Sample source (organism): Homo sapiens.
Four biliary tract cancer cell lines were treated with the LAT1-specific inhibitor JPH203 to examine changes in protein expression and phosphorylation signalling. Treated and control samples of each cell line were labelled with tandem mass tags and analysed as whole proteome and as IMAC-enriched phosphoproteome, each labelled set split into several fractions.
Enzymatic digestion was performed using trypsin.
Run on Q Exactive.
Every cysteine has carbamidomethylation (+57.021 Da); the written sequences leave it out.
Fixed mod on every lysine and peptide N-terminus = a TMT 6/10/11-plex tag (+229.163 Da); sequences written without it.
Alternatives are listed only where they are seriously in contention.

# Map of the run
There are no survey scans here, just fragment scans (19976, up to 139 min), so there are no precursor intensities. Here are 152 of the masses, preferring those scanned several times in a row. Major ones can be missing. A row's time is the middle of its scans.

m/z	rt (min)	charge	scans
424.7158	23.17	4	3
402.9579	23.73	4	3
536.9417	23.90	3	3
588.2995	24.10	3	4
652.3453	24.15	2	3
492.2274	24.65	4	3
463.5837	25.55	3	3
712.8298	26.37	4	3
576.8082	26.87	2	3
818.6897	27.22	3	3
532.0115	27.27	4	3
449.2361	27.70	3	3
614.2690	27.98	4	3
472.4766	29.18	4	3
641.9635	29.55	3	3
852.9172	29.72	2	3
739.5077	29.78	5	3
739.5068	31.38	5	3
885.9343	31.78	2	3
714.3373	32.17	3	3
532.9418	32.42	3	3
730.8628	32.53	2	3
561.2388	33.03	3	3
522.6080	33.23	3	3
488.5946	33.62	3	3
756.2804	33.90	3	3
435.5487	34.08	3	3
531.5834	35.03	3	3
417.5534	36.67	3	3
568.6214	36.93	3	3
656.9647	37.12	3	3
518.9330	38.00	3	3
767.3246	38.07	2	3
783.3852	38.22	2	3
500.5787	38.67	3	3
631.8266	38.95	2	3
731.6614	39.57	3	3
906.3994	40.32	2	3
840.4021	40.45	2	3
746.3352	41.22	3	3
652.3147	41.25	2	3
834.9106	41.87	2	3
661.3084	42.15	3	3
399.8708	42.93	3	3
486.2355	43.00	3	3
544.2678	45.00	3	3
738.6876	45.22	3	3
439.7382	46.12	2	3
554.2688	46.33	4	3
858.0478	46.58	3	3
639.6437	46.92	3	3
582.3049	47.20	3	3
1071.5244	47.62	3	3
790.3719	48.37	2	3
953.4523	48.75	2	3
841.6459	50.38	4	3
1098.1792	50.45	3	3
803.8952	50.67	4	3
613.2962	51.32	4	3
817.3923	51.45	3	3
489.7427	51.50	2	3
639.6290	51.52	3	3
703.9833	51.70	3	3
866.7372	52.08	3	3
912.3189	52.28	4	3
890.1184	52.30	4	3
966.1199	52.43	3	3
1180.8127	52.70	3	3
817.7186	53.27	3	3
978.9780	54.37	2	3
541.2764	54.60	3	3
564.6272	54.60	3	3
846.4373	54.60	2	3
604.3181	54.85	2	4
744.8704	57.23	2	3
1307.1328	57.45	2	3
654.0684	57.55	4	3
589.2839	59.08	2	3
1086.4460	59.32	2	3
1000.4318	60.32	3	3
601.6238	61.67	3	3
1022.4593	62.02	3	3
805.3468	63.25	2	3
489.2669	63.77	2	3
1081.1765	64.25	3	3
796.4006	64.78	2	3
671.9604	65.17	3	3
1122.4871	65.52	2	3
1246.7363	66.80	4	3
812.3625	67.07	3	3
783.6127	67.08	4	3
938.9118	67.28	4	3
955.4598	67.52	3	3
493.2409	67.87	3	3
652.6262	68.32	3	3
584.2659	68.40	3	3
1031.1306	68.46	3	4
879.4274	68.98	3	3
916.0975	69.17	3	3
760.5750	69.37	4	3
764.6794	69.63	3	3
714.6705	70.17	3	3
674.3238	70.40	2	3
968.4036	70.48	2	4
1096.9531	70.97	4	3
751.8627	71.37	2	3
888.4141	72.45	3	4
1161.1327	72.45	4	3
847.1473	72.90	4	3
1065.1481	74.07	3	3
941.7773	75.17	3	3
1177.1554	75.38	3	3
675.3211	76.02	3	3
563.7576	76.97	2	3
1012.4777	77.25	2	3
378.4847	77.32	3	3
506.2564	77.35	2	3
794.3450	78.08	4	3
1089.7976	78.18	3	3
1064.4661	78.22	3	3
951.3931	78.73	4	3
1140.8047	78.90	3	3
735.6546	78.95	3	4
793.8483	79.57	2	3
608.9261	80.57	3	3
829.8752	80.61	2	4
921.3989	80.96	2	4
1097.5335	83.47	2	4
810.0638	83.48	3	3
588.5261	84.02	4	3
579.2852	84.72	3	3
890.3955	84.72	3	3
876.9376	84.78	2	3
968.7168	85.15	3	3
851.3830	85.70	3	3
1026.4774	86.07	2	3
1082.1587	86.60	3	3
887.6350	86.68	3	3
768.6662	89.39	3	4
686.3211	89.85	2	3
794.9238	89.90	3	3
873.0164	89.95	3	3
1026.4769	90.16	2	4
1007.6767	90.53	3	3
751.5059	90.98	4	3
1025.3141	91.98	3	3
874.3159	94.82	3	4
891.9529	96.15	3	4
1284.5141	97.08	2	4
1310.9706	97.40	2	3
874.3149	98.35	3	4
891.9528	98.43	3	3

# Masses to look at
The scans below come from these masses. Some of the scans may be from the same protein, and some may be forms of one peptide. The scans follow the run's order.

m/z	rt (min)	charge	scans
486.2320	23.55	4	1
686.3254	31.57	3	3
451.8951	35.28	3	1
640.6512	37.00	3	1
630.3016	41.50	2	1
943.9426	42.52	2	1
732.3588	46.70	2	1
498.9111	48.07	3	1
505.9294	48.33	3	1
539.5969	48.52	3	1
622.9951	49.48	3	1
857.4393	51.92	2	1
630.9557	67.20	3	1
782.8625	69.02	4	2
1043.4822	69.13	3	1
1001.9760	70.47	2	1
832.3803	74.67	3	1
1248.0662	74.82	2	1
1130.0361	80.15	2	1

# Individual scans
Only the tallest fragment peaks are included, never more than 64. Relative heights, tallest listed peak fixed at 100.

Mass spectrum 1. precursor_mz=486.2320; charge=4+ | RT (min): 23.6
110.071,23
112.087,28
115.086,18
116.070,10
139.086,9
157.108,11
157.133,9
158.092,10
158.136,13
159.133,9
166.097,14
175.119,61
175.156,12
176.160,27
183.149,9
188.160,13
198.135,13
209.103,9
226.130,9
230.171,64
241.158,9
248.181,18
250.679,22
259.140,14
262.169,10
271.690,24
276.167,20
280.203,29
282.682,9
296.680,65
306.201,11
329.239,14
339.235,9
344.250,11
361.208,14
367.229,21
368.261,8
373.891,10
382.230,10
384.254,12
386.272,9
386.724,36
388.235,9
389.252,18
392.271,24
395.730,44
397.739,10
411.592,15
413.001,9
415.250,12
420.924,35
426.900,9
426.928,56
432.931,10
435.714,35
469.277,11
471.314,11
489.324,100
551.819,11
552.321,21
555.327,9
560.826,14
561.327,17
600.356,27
Leading candidate: none found

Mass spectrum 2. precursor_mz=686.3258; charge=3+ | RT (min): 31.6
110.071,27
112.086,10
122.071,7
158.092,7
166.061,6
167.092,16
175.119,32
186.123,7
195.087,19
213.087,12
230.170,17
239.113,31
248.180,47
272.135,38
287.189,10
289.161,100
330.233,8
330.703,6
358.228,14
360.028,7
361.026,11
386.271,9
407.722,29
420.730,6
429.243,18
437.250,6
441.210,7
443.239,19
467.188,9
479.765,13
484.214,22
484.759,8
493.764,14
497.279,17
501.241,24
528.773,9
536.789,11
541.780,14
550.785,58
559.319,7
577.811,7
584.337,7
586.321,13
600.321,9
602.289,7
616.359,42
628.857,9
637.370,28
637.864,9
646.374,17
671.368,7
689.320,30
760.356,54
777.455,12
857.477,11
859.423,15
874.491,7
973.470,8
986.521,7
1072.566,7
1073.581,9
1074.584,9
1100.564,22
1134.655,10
Leading candidate: RQSSGS(+79.97)ATNVASTPDNR
Certainty: 0.85
Other candidates: RQSS(+79.97)GSATNVASTPDNR, 0.15
From: CLIP-associating protein 1 (CLASP1, Q7Z460)
Fragment ions, taking the likeliest candidate: 289.16 y2 | 550.79 b9-H3PO4++ | 760.36 y7 | 272.14 y2-NH3 | 175.12 y1 | 689.32 y6 | 407.72 b6-H3PO4++ | 501.24 y4 | 484.21 y4-NH3 | 1100.56 b9-H3PO4 | 443.24 b7-H3PO4++ | 230.17 tag ion | 859.42 y8 | 493.76 b8-H3PO4++ | 213.09 int(PD) | 112.09 imm(R-NH3) | 386.27 b1 | 600.32 b10-H3PO4++ | 973.47 y9 | 986.52 b8-H3PO4 | 671.37 b4-NH3 | 584.34 b3-NH3 | 602.29 y5 | 158.09 y1-NH3

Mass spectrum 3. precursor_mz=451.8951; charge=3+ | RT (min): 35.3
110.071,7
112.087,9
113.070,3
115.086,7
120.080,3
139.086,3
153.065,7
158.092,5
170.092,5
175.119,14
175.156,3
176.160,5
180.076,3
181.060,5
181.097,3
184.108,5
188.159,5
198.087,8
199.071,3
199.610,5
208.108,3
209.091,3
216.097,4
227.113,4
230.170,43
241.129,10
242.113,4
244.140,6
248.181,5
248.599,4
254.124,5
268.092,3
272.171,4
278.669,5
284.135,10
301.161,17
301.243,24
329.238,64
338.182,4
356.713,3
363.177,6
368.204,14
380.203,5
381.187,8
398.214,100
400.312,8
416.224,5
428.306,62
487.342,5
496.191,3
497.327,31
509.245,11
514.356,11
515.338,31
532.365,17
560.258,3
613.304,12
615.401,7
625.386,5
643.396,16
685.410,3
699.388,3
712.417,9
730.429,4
Leading candidate: VVSQSQPGS(+79.97)R
Certainty: 0.99
From: a variant or close relative of CLIP-associating protein 1 (CLASP1, Q7Z460)
Fragment ions: 398.21 y4-H3PO4 | 329.24 b1 | 428.31 b2 | 230.17 tag ion | 515.34 b3 | 497.33 b3-H2O | 301.24 a1 | 301.16 y3-H3PO4 | 643.40 b4 | 175.12 y1 | 613.30 y6-H3PO4 | 712.42 b5-H2O | 112.09 imm(R-NH3) | 198.09 int(SQ-H2O) | 400.31 a2 | 615.40 a4 | 244.14 y2-H3PO4 | 625.39 b4-H2O | 199.61 y4-H3PO4++ | 487.34 a3 | 158.09 y1-NH3 | 730.43 b5 | 216.10 int(SQ) | 248.60 y4++ | 496.19 y4

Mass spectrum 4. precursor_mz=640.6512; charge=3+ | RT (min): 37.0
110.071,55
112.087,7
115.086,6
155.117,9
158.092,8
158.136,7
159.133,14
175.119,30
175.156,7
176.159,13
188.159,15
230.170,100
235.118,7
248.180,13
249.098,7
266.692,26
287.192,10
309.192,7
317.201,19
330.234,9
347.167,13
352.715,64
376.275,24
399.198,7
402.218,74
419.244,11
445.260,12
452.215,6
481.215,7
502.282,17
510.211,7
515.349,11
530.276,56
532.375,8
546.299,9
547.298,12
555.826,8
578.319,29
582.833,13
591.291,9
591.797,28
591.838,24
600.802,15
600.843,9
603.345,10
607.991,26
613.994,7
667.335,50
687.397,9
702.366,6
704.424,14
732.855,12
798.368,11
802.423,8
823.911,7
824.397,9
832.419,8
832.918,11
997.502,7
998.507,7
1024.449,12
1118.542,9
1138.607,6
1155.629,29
Leading candidate: GDQHPGS(+79.97)IDGDRK
Certainty: 0.99
From: Non-receptor tyrosine-protein kinase TNK1 (TNK1, Q13470)
Fragment ions: 230.17 tag ion | 402.22 b2 | 352.72 y4++ | 530.28 b3 | 110.07 imm(H) | 667.34 b4 | 1155.63 y9-H3PO4 | 578.32 y9-H3PO4++ | 607.99 parent-H3PO4+++ | 266.69 y2++ | 376.28 y1 | 502.28 a3 | 704.42 y4 | 515.35 y2-NH3 | 287.19 b1 | 1118.54 b9-H3PO4 | 687.40 y4-NH3 | 532.38 y2 | 802.42 y5-NH3 | 112.09 imm(R-NH3) | 235.12 int(HP)

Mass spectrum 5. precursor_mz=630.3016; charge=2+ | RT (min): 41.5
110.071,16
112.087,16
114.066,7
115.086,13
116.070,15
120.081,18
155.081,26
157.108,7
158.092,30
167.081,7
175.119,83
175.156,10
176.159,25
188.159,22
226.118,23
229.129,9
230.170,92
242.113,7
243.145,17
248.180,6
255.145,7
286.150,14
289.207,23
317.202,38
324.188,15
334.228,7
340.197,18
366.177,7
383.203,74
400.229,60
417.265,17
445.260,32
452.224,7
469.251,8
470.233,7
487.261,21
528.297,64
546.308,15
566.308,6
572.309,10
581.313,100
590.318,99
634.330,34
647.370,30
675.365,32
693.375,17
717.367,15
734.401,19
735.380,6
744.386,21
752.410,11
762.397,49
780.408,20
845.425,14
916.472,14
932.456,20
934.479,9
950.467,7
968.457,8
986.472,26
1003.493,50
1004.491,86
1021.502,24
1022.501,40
Leading candidate: SQTFS(+79.97)PGAR
Certainty: 0.55
Other candidates: SQT(+79.97)FSPGAR, 0.40
From: Protein WWC3 (WWC3, Q9ULE0)
Fragment ions, taking the likeliest candidate: 581.31 parent-H3PO4++ | 230.17 tag ion | 175.12 y1 | 383.20 y4-NH3 | 528.30 b3-H2O | 400.23 y4 | 762.40 b5-H3PO4 | 317.20 b1 | 675.37 b4-H2O | 445.26 b2 | 158.09 y1-NH3 | 155.08 int(PG) | 226.12 int(PGA) | 289.21 a1 | 120.08 imm(F) | 693.38 b4 | 417.27 a2 | 112.09 imm(R-NH3) | 546.31 b3 | 717.37 y7-H3PO4 | 286.15 y3-NH3 | 845.43 y8-H3PO4 | 916.47 b7-H3PO4 | 229.13 y2-NH3 | 469.25 y5-H3PO4 | 157.11 y1-H2O

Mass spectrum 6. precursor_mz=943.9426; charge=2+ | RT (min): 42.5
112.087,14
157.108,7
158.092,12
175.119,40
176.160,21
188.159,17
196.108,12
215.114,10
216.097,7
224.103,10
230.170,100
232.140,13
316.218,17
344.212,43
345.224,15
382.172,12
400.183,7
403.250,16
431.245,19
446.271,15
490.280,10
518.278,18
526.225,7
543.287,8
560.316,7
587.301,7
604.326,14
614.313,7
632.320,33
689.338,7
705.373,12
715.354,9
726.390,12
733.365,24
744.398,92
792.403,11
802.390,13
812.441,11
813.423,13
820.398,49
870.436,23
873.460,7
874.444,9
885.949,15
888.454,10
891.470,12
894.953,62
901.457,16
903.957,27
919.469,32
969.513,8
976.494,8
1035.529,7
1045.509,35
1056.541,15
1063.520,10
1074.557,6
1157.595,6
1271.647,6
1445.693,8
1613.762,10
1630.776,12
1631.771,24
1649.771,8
Leading candidate: NSSNTSVGS(+79.97)PSNTIGR
Certainty: 0.85
Other candidates: NSSNTSVGSPS(+79.97)NTIGR, 0.15
From: CLIP-associating protein 1 (CLASP1, Q7Z460)
Fragment ions, taking the likeliest candidate: 230.17 tag ion | 744.40 y7 | 894.95 parent-H3PO4++ | 820.40 b6 | 344.21 b1 | 175.12 y1 | 1045.51 b9-H3PO4 | 632.32 b4 | 919.47 b7 | 733.37 b5 | 870.44 y9-H3PO4 | 431.25 b2 | 518.28 b3 | 316.22 a1 | 403.25 a2 | 901.46 b7-H2O | 345.22 y3 | 1056.54 y11-H3PO4 | 446.27 y4 | 112.09 imm(R-NH3) | 604.33 a4 | 802.39 b6-H2O | 232.14 y2 | 813.42 y8-H3PO4 | 726.39 y7-H2O | 158.09 y1-NH3 | 705.37 a5 | 891.47 a7 | 792.40 a6 | 215.11 y2-NH3 | 490.28 a3 | 715.35 b5-H2O | 1445.69 y15-H3PO4 | 976.49 b8 | 969.51 y10-H3PO4 | 543.29 y5-NH3 | 560.32 y5 | 216.10 int(NT) | 400.18 int(PSNT) | 157.11 y1-H2O | 614.31 b4-H2O | 1157.60 y12-H3PO4

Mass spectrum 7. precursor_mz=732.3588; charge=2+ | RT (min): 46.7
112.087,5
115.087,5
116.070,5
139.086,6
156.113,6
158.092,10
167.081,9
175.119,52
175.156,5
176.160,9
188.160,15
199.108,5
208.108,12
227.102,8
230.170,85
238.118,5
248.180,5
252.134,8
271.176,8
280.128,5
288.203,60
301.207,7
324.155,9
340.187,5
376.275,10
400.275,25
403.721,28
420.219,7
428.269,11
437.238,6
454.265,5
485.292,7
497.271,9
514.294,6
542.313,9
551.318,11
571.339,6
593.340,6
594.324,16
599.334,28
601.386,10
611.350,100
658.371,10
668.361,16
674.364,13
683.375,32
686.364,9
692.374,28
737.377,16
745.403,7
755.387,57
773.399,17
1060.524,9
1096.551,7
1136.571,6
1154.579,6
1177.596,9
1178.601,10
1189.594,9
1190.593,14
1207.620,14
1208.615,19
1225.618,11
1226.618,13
Leading candidate: PTGGGSS(+79.97)PPEIR
Certainty: 0.98
From: Non-receptor tyrosine-protein kinase TNK1 (TNK1, Q13470)
Fragment ions: 611.35 y5 | 230.17 tag ion | 288.20 y2 | 755.39 b7-H3PO4 | 175.12 y1 | 683.38 parent-H3PO4++ | 599.33 b5 | 400.28 a2 | 668.36 b6-H2O | 594.32 y5-NH3 | 428.27 b2 | 158.09 y1-NH3 | 658.37 a6 | 542.31 b4 | 686.36 b6 | 324.16 int(PPE) | 497.27 y4-NH3 | 227.10 int(PE) | 271.18 y2-NH3 | 485.29 b3 | 571.34 a5 | 437.24 int(PPEI) | 593.34 y5-H2O | 514.29 y4 | 112.09 imm(R-NH3) | 199.11 int(PE-CO) | 340.19 int(PEI)

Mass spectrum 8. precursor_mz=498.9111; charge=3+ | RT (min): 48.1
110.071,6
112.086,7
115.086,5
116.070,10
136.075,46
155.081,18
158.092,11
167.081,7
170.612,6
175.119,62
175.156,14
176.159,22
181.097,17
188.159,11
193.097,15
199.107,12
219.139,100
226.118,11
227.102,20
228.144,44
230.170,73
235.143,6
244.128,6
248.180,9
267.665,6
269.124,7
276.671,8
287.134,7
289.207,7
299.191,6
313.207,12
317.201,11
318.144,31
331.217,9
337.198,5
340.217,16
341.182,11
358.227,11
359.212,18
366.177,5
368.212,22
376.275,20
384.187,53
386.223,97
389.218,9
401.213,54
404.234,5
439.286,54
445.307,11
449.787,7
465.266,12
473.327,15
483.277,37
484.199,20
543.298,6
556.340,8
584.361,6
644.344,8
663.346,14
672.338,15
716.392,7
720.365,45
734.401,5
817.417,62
Leading candidate: SS(+79.97)PPPGYVPER
Certainty: 0.98
From: Mitogen-activated protein kinase kinase kinase 3 (MAP3K3, Q99759)
Fragment ions: 386.22 b2-H3PO4 | 230.17 tag ion | 817.42 y7 | 175.12 y1 | 401.21 y3 | 384.19 y3-NH3 | 136.08 imm(Y) | 720.37 y6 | 483.28 b3-H3PO4 | 318.14 int(PGY) | 484.20 b2 | 227.10 int(PE) | 155.08 int(PG) | 663.35 y5 | 199.11 int(PE-CO) | 317.20 b1 | 158.09 y1-NH3 | 289.21 a1 | 287.13 y2-NH3 | 112.09 imm(R-NH3) | 734.40 b6-H3PO4

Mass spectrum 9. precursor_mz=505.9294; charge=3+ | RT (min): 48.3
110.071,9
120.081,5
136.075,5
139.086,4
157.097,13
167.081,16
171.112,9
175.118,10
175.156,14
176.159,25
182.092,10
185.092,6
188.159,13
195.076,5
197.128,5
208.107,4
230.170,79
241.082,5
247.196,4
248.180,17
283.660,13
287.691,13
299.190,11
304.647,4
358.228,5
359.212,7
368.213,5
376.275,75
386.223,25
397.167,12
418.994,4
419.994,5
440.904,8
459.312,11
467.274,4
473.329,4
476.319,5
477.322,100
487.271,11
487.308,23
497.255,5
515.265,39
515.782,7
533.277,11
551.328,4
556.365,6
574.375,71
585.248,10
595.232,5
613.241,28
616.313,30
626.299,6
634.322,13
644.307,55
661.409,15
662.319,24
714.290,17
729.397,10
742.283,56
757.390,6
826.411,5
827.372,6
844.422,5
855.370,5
Leading candidate: S(+79.97)SEEISPTK
Certainty: 0.95
From: RalA-binding protein 1 (RALBP1, Q15311)
Fragment ions: 477.32 y2 | 230.17 tag ion | 376.28 y1 | 574.38 y3 | 742.28 b4 | 644.31 b4-H3PO4 | 515.27 b3-H3PO4 | 613.24 b3 | 386.22 b2-H3PO4 | 714.29 a4 | 167.08 int(SP-H2O) | 661.41 y4 | 157.10 int(SP-CO) | 287.69 y3++ | 397.17 b1 | 459.31 y2-H2O | 585.25 a3 | 185.09 int(SP) | 757.39 b5-H3PO4 | 556.37 y3-H2O | 827.37 a5 | 595.23 b3-H2O | 844.42 b6-H3PO4 | 855.37 b5

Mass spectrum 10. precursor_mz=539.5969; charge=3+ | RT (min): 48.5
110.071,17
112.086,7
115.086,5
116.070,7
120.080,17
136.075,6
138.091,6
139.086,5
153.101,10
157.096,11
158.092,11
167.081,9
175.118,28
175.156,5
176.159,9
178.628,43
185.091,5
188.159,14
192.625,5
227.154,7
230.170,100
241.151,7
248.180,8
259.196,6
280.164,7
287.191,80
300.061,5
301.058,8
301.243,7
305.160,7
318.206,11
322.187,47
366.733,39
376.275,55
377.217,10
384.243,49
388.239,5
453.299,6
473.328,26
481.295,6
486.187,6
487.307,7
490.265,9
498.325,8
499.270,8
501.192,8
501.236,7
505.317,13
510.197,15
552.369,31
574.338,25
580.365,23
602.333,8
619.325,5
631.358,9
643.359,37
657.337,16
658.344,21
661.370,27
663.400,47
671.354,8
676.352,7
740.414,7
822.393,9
Leading candidate: GPPVT(+79.97)PSS(+79.97)EK
Certainty: 0.80
Other candidates: GPPVT(+79.97)PS(+79.97)SEK, 0.20
From: CLIP-associating protein 1 (CLASP1, Q7Z460)
Fragment ions, taking the likeliest candidate: 230.17 tag ion | 287.19 b1 | 376.28 y1 | 384.24 b2 | 663.40 b5-H3PO4 | 552.37 a4 | 661.37 y4-H3PO4 | 574.34 y3-H3PO4 | 580.37 b4 | 505.32 y2 | 487.31 y2-H2O | 259.20 a1 | 453.30 a3 | 481.30 b3

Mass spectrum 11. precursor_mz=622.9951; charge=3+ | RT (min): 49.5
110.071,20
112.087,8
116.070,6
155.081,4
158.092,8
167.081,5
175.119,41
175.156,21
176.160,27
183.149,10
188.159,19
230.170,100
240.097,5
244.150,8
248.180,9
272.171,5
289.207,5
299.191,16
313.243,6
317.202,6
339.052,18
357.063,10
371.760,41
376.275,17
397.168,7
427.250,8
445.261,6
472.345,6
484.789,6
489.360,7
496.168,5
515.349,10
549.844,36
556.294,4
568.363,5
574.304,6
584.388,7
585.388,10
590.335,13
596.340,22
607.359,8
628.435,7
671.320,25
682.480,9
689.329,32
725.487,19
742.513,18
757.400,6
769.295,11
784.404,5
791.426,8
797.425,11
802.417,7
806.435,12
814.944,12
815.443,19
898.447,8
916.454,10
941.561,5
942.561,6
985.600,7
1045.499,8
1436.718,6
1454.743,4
Leading candidate: S(+79.97)QEDLNEPIKR
Certainty: 0.99
From: CLIP-associating protein 1 (CLASP1, Q7Z460)
Fragment ions: 230.17 tag ion | 175.12 y1 | 371.76 y4++ | 549.84 y7++ | 671.32 b4-H3PO4 | 725.49 y4-NH3 | 742.51 y4 | 590.34 parent-H3PO4+++ | 769.30 b4 | 515.35 y2-NH3 | 427.25 b2-H3PO4 | 158.09 y1-NH3 | 898.45 b6-H3PO4 | 607.36 y8++ | 112.09 imm(R-NH3) | 397.17 b1 | 628.44 y3-NH3 | 985.60 y6 | 484.79 y6-NH3++ | 784.40 b5-H3PO4 | 556.29 b3-H3PO4

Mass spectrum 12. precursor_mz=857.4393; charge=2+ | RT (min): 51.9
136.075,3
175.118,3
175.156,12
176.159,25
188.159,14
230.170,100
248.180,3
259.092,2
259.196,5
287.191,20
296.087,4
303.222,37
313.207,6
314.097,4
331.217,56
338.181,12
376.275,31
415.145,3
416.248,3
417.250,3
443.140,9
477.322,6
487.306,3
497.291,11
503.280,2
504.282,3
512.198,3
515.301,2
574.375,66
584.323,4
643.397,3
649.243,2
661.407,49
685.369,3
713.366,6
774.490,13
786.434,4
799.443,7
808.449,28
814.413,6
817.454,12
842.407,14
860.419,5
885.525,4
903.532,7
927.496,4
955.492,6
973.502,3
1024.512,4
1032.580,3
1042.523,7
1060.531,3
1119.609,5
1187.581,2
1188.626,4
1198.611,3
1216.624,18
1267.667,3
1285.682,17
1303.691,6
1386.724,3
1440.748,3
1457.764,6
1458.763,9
Relative to scan 9, this peptide measures about 198.10 Da heavier. Shared peaks include scan 9's y1, y2, y3 and y4.
Leading candidate: TPS(+79.97)SEEISPTK
Certainty: 0.55
Other candidates: TPSS(+79.97)EEISPTK, 0.40
From: RalA-binding protein 1 (RALBP1, Q15311)
Fragment ions, taking the likeliest candidate: 230.17 tag ion | 574.38 y3 | 331.22 b1 | 661.41 y4 | 303.22 a1 | 376.28 y1 | 808.45 parent-H3PO4++ | 1285.68 y10-H3PO4 | 842.41 b6-H3PO4 | 774.49 y5 | 497.29 b3-H3PO4 | 903.53 y6 | 1042.52 b8-H3PO4 | 713.37 b5-H3PO4 | 477.32 y2 | 955.49 b7-H3PO4 | 1119.61 y8 | 584.32 b4-H3PO4 | 885.53 y6-H2O | 1188.63 y9-H3PO4 | 1032.58 y7 | 643.40 y4-H2O | 259.09 int(EE)

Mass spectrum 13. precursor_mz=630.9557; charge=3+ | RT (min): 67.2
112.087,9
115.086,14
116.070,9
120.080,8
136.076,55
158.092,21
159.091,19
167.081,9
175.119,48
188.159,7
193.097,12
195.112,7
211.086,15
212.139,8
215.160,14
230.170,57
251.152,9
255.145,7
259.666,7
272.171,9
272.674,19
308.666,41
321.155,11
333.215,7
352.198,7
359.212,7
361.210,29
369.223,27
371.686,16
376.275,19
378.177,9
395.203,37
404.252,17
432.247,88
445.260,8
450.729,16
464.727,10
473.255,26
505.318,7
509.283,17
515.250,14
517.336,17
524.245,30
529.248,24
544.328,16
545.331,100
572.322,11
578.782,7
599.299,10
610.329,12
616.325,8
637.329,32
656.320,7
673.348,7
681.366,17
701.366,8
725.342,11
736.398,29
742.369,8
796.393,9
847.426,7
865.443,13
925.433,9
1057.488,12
Leading candidate: RDDGS(+79.97)WEVIEGYR
Certainty: 0.99
From: Glutamate dehydrogenase 2, mitochondrial (GLUD2, P49448) (or a close relative)
Fragment ions: 230.17 tag ion | 136.08 imm(Y) | 175.12 y1 | 308.67 b3++ | 395.20 y3 | 637.33 y5 | 524.25 y4 | 736.40 y6 | 529.25 b7-H3PO4++ | 158.09 y1-NH3 | 159.09 imm(W) | 371.69 b5-H3PO4++ | 865.44 y7 | 1057.49 b7-H3PO4 | 321.16 y2-NH3 | 599.30 b3-NH3 | 464.73 b6-H3PO4++ | 251.15 b2++ | 378.18 y3-NH3 | 112.09 imm(R-NH3) | 616.33 b3 | 742.37 b5-H3PO4 | 673.35 b4 | 656.32 b4-NH3 | 847.43 y7-H2O | 578.78 b8-H3PO4++

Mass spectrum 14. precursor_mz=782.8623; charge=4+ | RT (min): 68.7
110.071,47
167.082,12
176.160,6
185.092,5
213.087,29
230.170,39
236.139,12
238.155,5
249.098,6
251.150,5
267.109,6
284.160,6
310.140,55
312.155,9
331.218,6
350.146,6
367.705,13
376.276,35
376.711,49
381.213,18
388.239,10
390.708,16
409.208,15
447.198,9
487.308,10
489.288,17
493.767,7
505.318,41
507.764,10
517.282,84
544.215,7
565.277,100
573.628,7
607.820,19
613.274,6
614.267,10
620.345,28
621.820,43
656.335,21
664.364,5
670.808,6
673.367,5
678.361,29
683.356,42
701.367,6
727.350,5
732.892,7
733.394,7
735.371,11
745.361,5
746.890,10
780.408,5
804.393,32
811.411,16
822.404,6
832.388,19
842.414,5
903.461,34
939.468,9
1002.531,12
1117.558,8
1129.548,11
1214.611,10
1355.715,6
Leading candidate: TGEPS(+79.97)PPHDILHEPPDVVS(+79.97)DDEK
Certainty: 0.99
From: RalA-binding protein 1 (RALBP1, Q15311)
Fragment ions: 565.28 b9-H3PO4++ | 517.28 b3 | 310.14 int(PPD) | 110.07 imm(H) | 621.82 b10-H3PO4++ | 683.36 b5-H3PO4 | 505.32 y2 | 230.17 tag ion | 376.28 y1 | 903.46 y6-H3PO4 | 804.39 y5-H3PO4 | 678.36 b11-H3PO4++ | 213.09 int(PD) | 620.35 y3 | 656.34 y10-H3PO4++ | 489.29 a3 | 811.41 b13-H3PO4++ | 409.21 int(PPDV) | 1002.53 y7-H3PO4 | 1129.55 b9-H3PO4 | 735.37 y4 | 746.89 b12-H3PO4++ | 487.31 y2-H2O | 507.76 b8-H3PO4++ | 1214.61 y9-H3PO4 | 388.24 b2 | 614.27 b9++ | 447.20 int(PPHD) | 312.16 int(PDV) | 1117.56 y8-H3PO4 | 1355.72 b11-H3PO4 | 249.10 int(HE-H2O) | 670.81 b10++ | 350.15 int(PHD) | 267.11 int(HE) | 331.22 b1 | 251.15 int(LH) | 780.41 b6-H3PO4 | 727.35 b11++ | 185.09 int(PD-CO) | 673.37 int(PPHDIL)

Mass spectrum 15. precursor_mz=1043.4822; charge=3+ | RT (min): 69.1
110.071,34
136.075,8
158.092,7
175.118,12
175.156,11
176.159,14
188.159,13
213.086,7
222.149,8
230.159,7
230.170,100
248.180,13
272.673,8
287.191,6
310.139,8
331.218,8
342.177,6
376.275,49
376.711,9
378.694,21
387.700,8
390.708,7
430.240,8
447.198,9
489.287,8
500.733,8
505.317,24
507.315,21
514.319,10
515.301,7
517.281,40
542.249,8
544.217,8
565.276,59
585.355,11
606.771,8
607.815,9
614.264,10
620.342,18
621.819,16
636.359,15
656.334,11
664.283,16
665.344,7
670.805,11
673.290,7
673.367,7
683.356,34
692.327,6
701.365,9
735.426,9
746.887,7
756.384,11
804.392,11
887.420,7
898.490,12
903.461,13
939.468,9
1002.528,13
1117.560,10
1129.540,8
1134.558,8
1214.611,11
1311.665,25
The same neutral mass as scan 14, in a different charge state and at about the same time. Shared peaks include that scan's b1, b3, b9++, b10++, y1, y2 and y3.
Leading candidate: TGEPS(+79.97)PPHDILHEPPDVVS(+79.97)DDEK
Certainty: 0.99
From: RalA-binding protein 1 (RALBP1, Q15311)
Fragment ions: 230.17 tag ion | 565.28 b9-H3PO4++ | 376.28 y1 | 517.28 b3 | 683.36 b5-H3PO4 | 110.07 imm(H) | 1311.67 y10-H3PO4 | 505.32 y2 | 620.34 y3 | 621.82 b10-H3PO4++ | 1002.53 y7-H3PO4 | 903.46 y6-H3PO4 | 656.33 y10-H3PO4++ | 1214.61 y9-H3PO4 | 804.39 y5-H3PO4 | 670.81 b10++ | 614.26 b9++ | 1117.56 y8-H3PO4 | 447.20 int(PPHD) | 489.29 a3 | 542.25 y7-NH3++ | 310.14 int(PPD) | 331.22 b1 | 1129.54 b9-H3PO4 | 213.09 int(PD) | 746.89 b12-H3PO4++ | 673.37 int(PPHDIL)

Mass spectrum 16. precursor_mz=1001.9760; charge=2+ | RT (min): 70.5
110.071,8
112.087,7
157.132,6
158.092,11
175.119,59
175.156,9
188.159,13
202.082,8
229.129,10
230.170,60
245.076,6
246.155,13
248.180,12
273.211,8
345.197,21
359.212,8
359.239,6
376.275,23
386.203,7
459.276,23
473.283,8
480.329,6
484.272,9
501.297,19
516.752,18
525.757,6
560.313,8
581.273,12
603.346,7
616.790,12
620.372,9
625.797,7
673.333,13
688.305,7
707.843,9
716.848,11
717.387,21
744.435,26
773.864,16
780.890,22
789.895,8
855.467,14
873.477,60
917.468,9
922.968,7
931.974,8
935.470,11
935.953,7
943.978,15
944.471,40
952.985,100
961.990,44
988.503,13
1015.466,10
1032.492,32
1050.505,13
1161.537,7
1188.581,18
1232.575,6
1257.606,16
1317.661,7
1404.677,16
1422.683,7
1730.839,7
Leading candidate: DRFS(+79.97)AEDEALSNIAR
Certainty: 0.99
From: Leucine-rich repeat flightless-interacting protein 2 (LRRFIP2, Q9Y608)
Fragment ions: 952.99 parent-H3PO4++ | 230.17 tag ion | 873.48 y8 | 175.12 y1 | 1032.49 b7-H3PO4 | 744.44 y7 | 780.89 y14-H3PO4++ | 345.20 b1 | 717.39 b4-H3PO4 | 501.30 b2 | 1188.58 y11 | 516.75 b7-H3PO4++ | 1404.68 y13-H3PO4 | 773.86 b12-H3PO4++ | 1257.61 y12-H3PO4 | 855.47 y8-H2O | 246.16 y2 | 988.50 y9 | 673.33 b10-H3PO4++ | 581.27 b8-H3PO4++ | 616.79 b9-H3PO4++ | 716.85 b11-H3PO4++ | 158.09 y1-NH3 | 229.13 y2-NH3 | 620.37 a3 | 484.27 b2-NH3 | 917.47 b6-H3PO4 | 473.28 y4 | 202.08 int(SN) | 560.31 y5 | 1730.84 b14-H3PO4 | 1161.54 b8-H3PO4 | 112.09 imm(R-NH3) | 386.20 int(ALSN) | 1232.58 b9-H3PO4 | 359.24 y3 | 245.08 int(ED)

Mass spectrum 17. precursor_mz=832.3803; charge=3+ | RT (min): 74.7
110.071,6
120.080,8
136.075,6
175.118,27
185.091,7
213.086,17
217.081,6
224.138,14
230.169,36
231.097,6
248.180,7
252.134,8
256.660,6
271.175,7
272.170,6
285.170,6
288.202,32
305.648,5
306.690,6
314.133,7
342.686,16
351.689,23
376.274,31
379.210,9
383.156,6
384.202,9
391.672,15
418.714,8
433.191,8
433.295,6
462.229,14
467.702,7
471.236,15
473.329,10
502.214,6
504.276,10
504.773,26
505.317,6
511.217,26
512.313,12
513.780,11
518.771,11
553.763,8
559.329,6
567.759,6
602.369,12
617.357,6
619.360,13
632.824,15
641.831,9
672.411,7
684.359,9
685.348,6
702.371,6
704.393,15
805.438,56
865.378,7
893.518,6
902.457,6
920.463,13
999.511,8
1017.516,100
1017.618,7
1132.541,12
Leading candidate: RGS(+79.97)GDT(+79.97)SSLIDPDTSLSELR
Certainty: 0.90
Other candidates: RGS(+79.97)GDTSS(+79.97)LIDPDTSLSELR, 0.05
From: Leucine-rich repeat flightless-interacting protein 2 (LRRFIP2, Q9Y608)
Fragment ions, taking the likeliest candidate: 1017.52 y9 | 805.44 y7 | 230.17 tag ion | 288.20 y2 | 175.12 y1 | 213.09 int(DP) | 342.69 b5-H3PO4++ | 704.39 y6 | 391.67 b5++ | 920.46 y8 | 512.31 b3-H3PO4 | 1132.54 y10 | 504.28 y4 | 684.36 b5-H3PO4 | 433.19 b6-H3PO4++ | 999.51 y9-H2O | 185.09 int(DP-CO) | 271.18 y2-NH3 | 314.13 int(PDT) | 865.38 b6-H3PO4 | 383.16 b5-NH3++ | 902.46 y8-H2O | 256.66 b3-H3PO4++ | 617.36 y5 | 217.08 int(DT) | 285.17 b4-H3PO4++ | 305.65 b3++

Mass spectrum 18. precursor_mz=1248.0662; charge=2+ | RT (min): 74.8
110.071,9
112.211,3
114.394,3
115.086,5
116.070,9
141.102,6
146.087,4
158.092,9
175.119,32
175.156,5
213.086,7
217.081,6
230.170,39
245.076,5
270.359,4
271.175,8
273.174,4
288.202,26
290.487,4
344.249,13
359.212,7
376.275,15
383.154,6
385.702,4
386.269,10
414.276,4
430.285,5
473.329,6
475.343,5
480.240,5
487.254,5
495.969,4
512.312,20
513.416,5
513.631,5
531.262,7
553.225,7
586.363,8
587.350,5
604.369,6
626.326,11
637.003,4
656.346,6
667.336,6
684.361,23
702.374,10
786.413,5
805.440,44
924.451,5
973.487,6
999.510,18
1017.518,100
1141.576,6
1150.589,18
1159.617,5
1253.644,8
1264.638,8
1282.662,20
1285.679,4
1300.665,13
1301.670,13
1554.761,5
Leading candidate: RGSGDT(+79.97)S(+79.97)SLIDPDTSLSELR
Certainty: 0.20
Other candidates: RGSGDTS(+79.97)S(+79.97)LIDPDTSLSELR, 0.15; RGSGDT(+79.97)SS(+79.97)LIDPDTSLSELR, 0.15; RGS(+79.97)GDTS(+79.97)SLIDPDTSLSELR, 0.15; something else, 0.35
From: Leucine-rich repeat flightless-interacting protein 2 (LRRFIP2, Q9Y608), if the peptide is right
Fragment ions, taking the likeliest candidate: 1017.52 y9 | 805.44 y7 | 230.17 tag ion | 175.12 y1 | 288.20 y2 | 684.36 b5-H2O | 512.31 b3-H2O | 999.51 y9-H2O | 702.37 b5 | 386.27 b1 | 158.09 y1-NH3 | 271.18 y2-NH3 | 213.09 int(DP) | 217.08 int(DT) | 487.25 y4-NH3 | 587.35 b4

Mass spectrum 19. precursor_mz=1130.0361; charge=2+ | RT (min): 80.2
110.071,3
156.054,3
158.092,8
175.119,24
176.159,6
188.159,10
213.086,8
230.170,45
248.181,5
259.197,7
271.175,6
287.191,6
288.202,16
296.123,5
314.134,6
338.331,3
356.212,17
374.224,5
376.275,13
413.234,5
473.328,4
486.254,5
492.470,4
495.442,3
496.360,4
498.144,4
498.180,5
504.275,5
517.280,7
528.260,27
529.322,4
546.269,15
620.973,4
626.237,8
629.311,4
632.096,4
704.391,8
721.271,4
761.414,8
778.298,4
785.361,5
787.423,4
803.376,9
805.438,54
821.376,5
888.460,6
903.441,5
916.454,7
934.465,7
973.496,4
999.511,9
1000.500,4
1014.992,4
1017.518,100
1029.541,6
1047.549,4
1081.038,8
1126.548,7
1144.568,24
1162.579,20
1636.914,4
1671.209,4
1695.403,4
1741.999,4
Against scan 17, the neutral mass is about 236.06 Da lighter. Shared peaks include that scan's y1, y2, y4, y6, y7 and y9.
Leading candidate: GS(+79.97)GDTSSLIDPDTSLSELR
Certainty: 0.90
Other candidates: GSGDT(+79.97)SSLIDPDTSLSELR, 0.05
From: Leucine-rich repeat flightless-interacting protein 2 (LRRFIP2, Q9Y608)
Fragment ions, taking the likeliest candidate: 1017.52 y9 | 805.44 y7 | 230.17 tag ion | 528.26 b4-H3PO4 | 1144.57 b10-H3PO4 | 175.12 y1 | 356.21 b2-H3PO4 | 288.20 y2 | 999.51 y9-H2O | 803.38 b7-H3PO4 | 158.09 y1-NH3 | 213.09 int(DP) | 1081.04 parent-H3PO4++ | 626.24 b4 | 704.39 y6 | 259.20 a1 | 916.45 b8-H3PO4 | 287.19 b1 | 314.13 int(PDT) | 1029.54 b9-H3PO4 | 271.18 y2-NH3 | 504.28 y4 | 413.23 b3-H3PO4 | 903.44 y17++ | 296.12 int(PDT-H2O) | 629.31 b5-H3PO4 | 1000.50 y9-NH3 | 787.42 y7-H2O

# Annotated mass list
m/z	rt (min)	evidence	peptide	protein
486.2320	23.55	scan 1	unassigned	-
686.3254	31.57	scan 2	RQSSGS(+79.97)ATNVASTPDNR (site uncertain)	CLASP1
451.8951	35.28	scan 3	VVSQSQPGS(+79.97)R	a variant or close relative of CLASP1
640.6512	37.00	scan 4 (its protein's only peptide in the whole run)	GDQHPGS(+79.97)IDGDRK	TNK1 (rests on one peptide)
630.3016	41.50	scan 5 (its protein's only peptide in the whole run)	SQTFS(+79.97)PGAR (site uncertain)	WWC3 (rests on one peptide)
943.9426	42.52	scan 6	NSSNTSVGS(+79.97)PSNTIGR (site uncertain)	CLASP1
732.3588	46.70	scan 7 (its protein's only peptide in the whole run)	PTGGGSS(+79.97)PPEIR	TNK1 (rests on one peptide)
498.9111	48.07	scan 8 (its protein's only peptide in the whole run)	SS(+79.97)PPPGYVPER	MAP3K3 (rests on one peptide)
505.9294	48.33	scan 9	S(+79.97)SEEISPTK	RALBP1
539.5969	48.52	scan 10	GPPVT(+79.97)PSS(+79.97)EK (site uncertain)	CLASP1
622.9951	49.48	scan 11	S(+79.97)QEDLNEPIKR	CLASP1
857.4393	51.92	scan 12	TPS(+79.97)SEEISPTK (site uncertain)	RALBP1
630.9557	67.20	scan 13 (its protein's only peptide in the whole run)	RDDGS(+79.97)WEVIEGYR	GLUD2 (or a close relative) (rests on one peptide)
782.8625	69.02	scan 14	TGEPS(+79.97)PPHDILHEPPDVVS(+79.97)DDEK	RALBP1
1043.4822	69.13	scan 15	TGEPS(+79.97)PPHDILHEPPDVVS(+79.97)DDEK	RALBP1
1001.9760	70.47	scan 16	DRFS(+79.97)AEDEALSNIAR	LRRFIP2
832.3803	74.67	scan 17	RGS(+79.97)GDT(+79.97)SSLIDPDTSLSELR (site uncertain)	LRRFIP2
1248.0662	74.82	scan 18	RGSGDT(+79.97)S(+79.97)SLIDPDTSLSELR (only a guess)	LRRFIP2, if the peptide is right
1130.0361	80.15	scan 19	GS(+79.97)GDTSSLIDPDTSLSELR (site uncertain)	LRRFIP2

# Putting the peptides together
- Scans 2, 3, 6, 10 and 11: 5 peptides of CLIP-associating protein 1 (CLASP1, Q7Z460) or of its close relatives.
- Scans 4 and 7: 2 peptides of Non-receptor tyrosine-protein kinase TNK1 (TNK1, Q13470). These scans cover residues 462-474 and 513-524 of its 666 residues.
- Scans 9, 12, 14 and 15: 3 peptides of RalA-binding protein 1 (RALBP1, Q15311). These scans cover residues 27-37 and 44-66 of its 655 residues.
- Scans 16, 17 and 19: 3 peptides of Leucine-rich repeat flightless-interacting protein 2 (LRRFIP2, Q9Y608). These scans cover residues 15-29 and 326-345 of its 721 residues. Scan 18 may belong here too.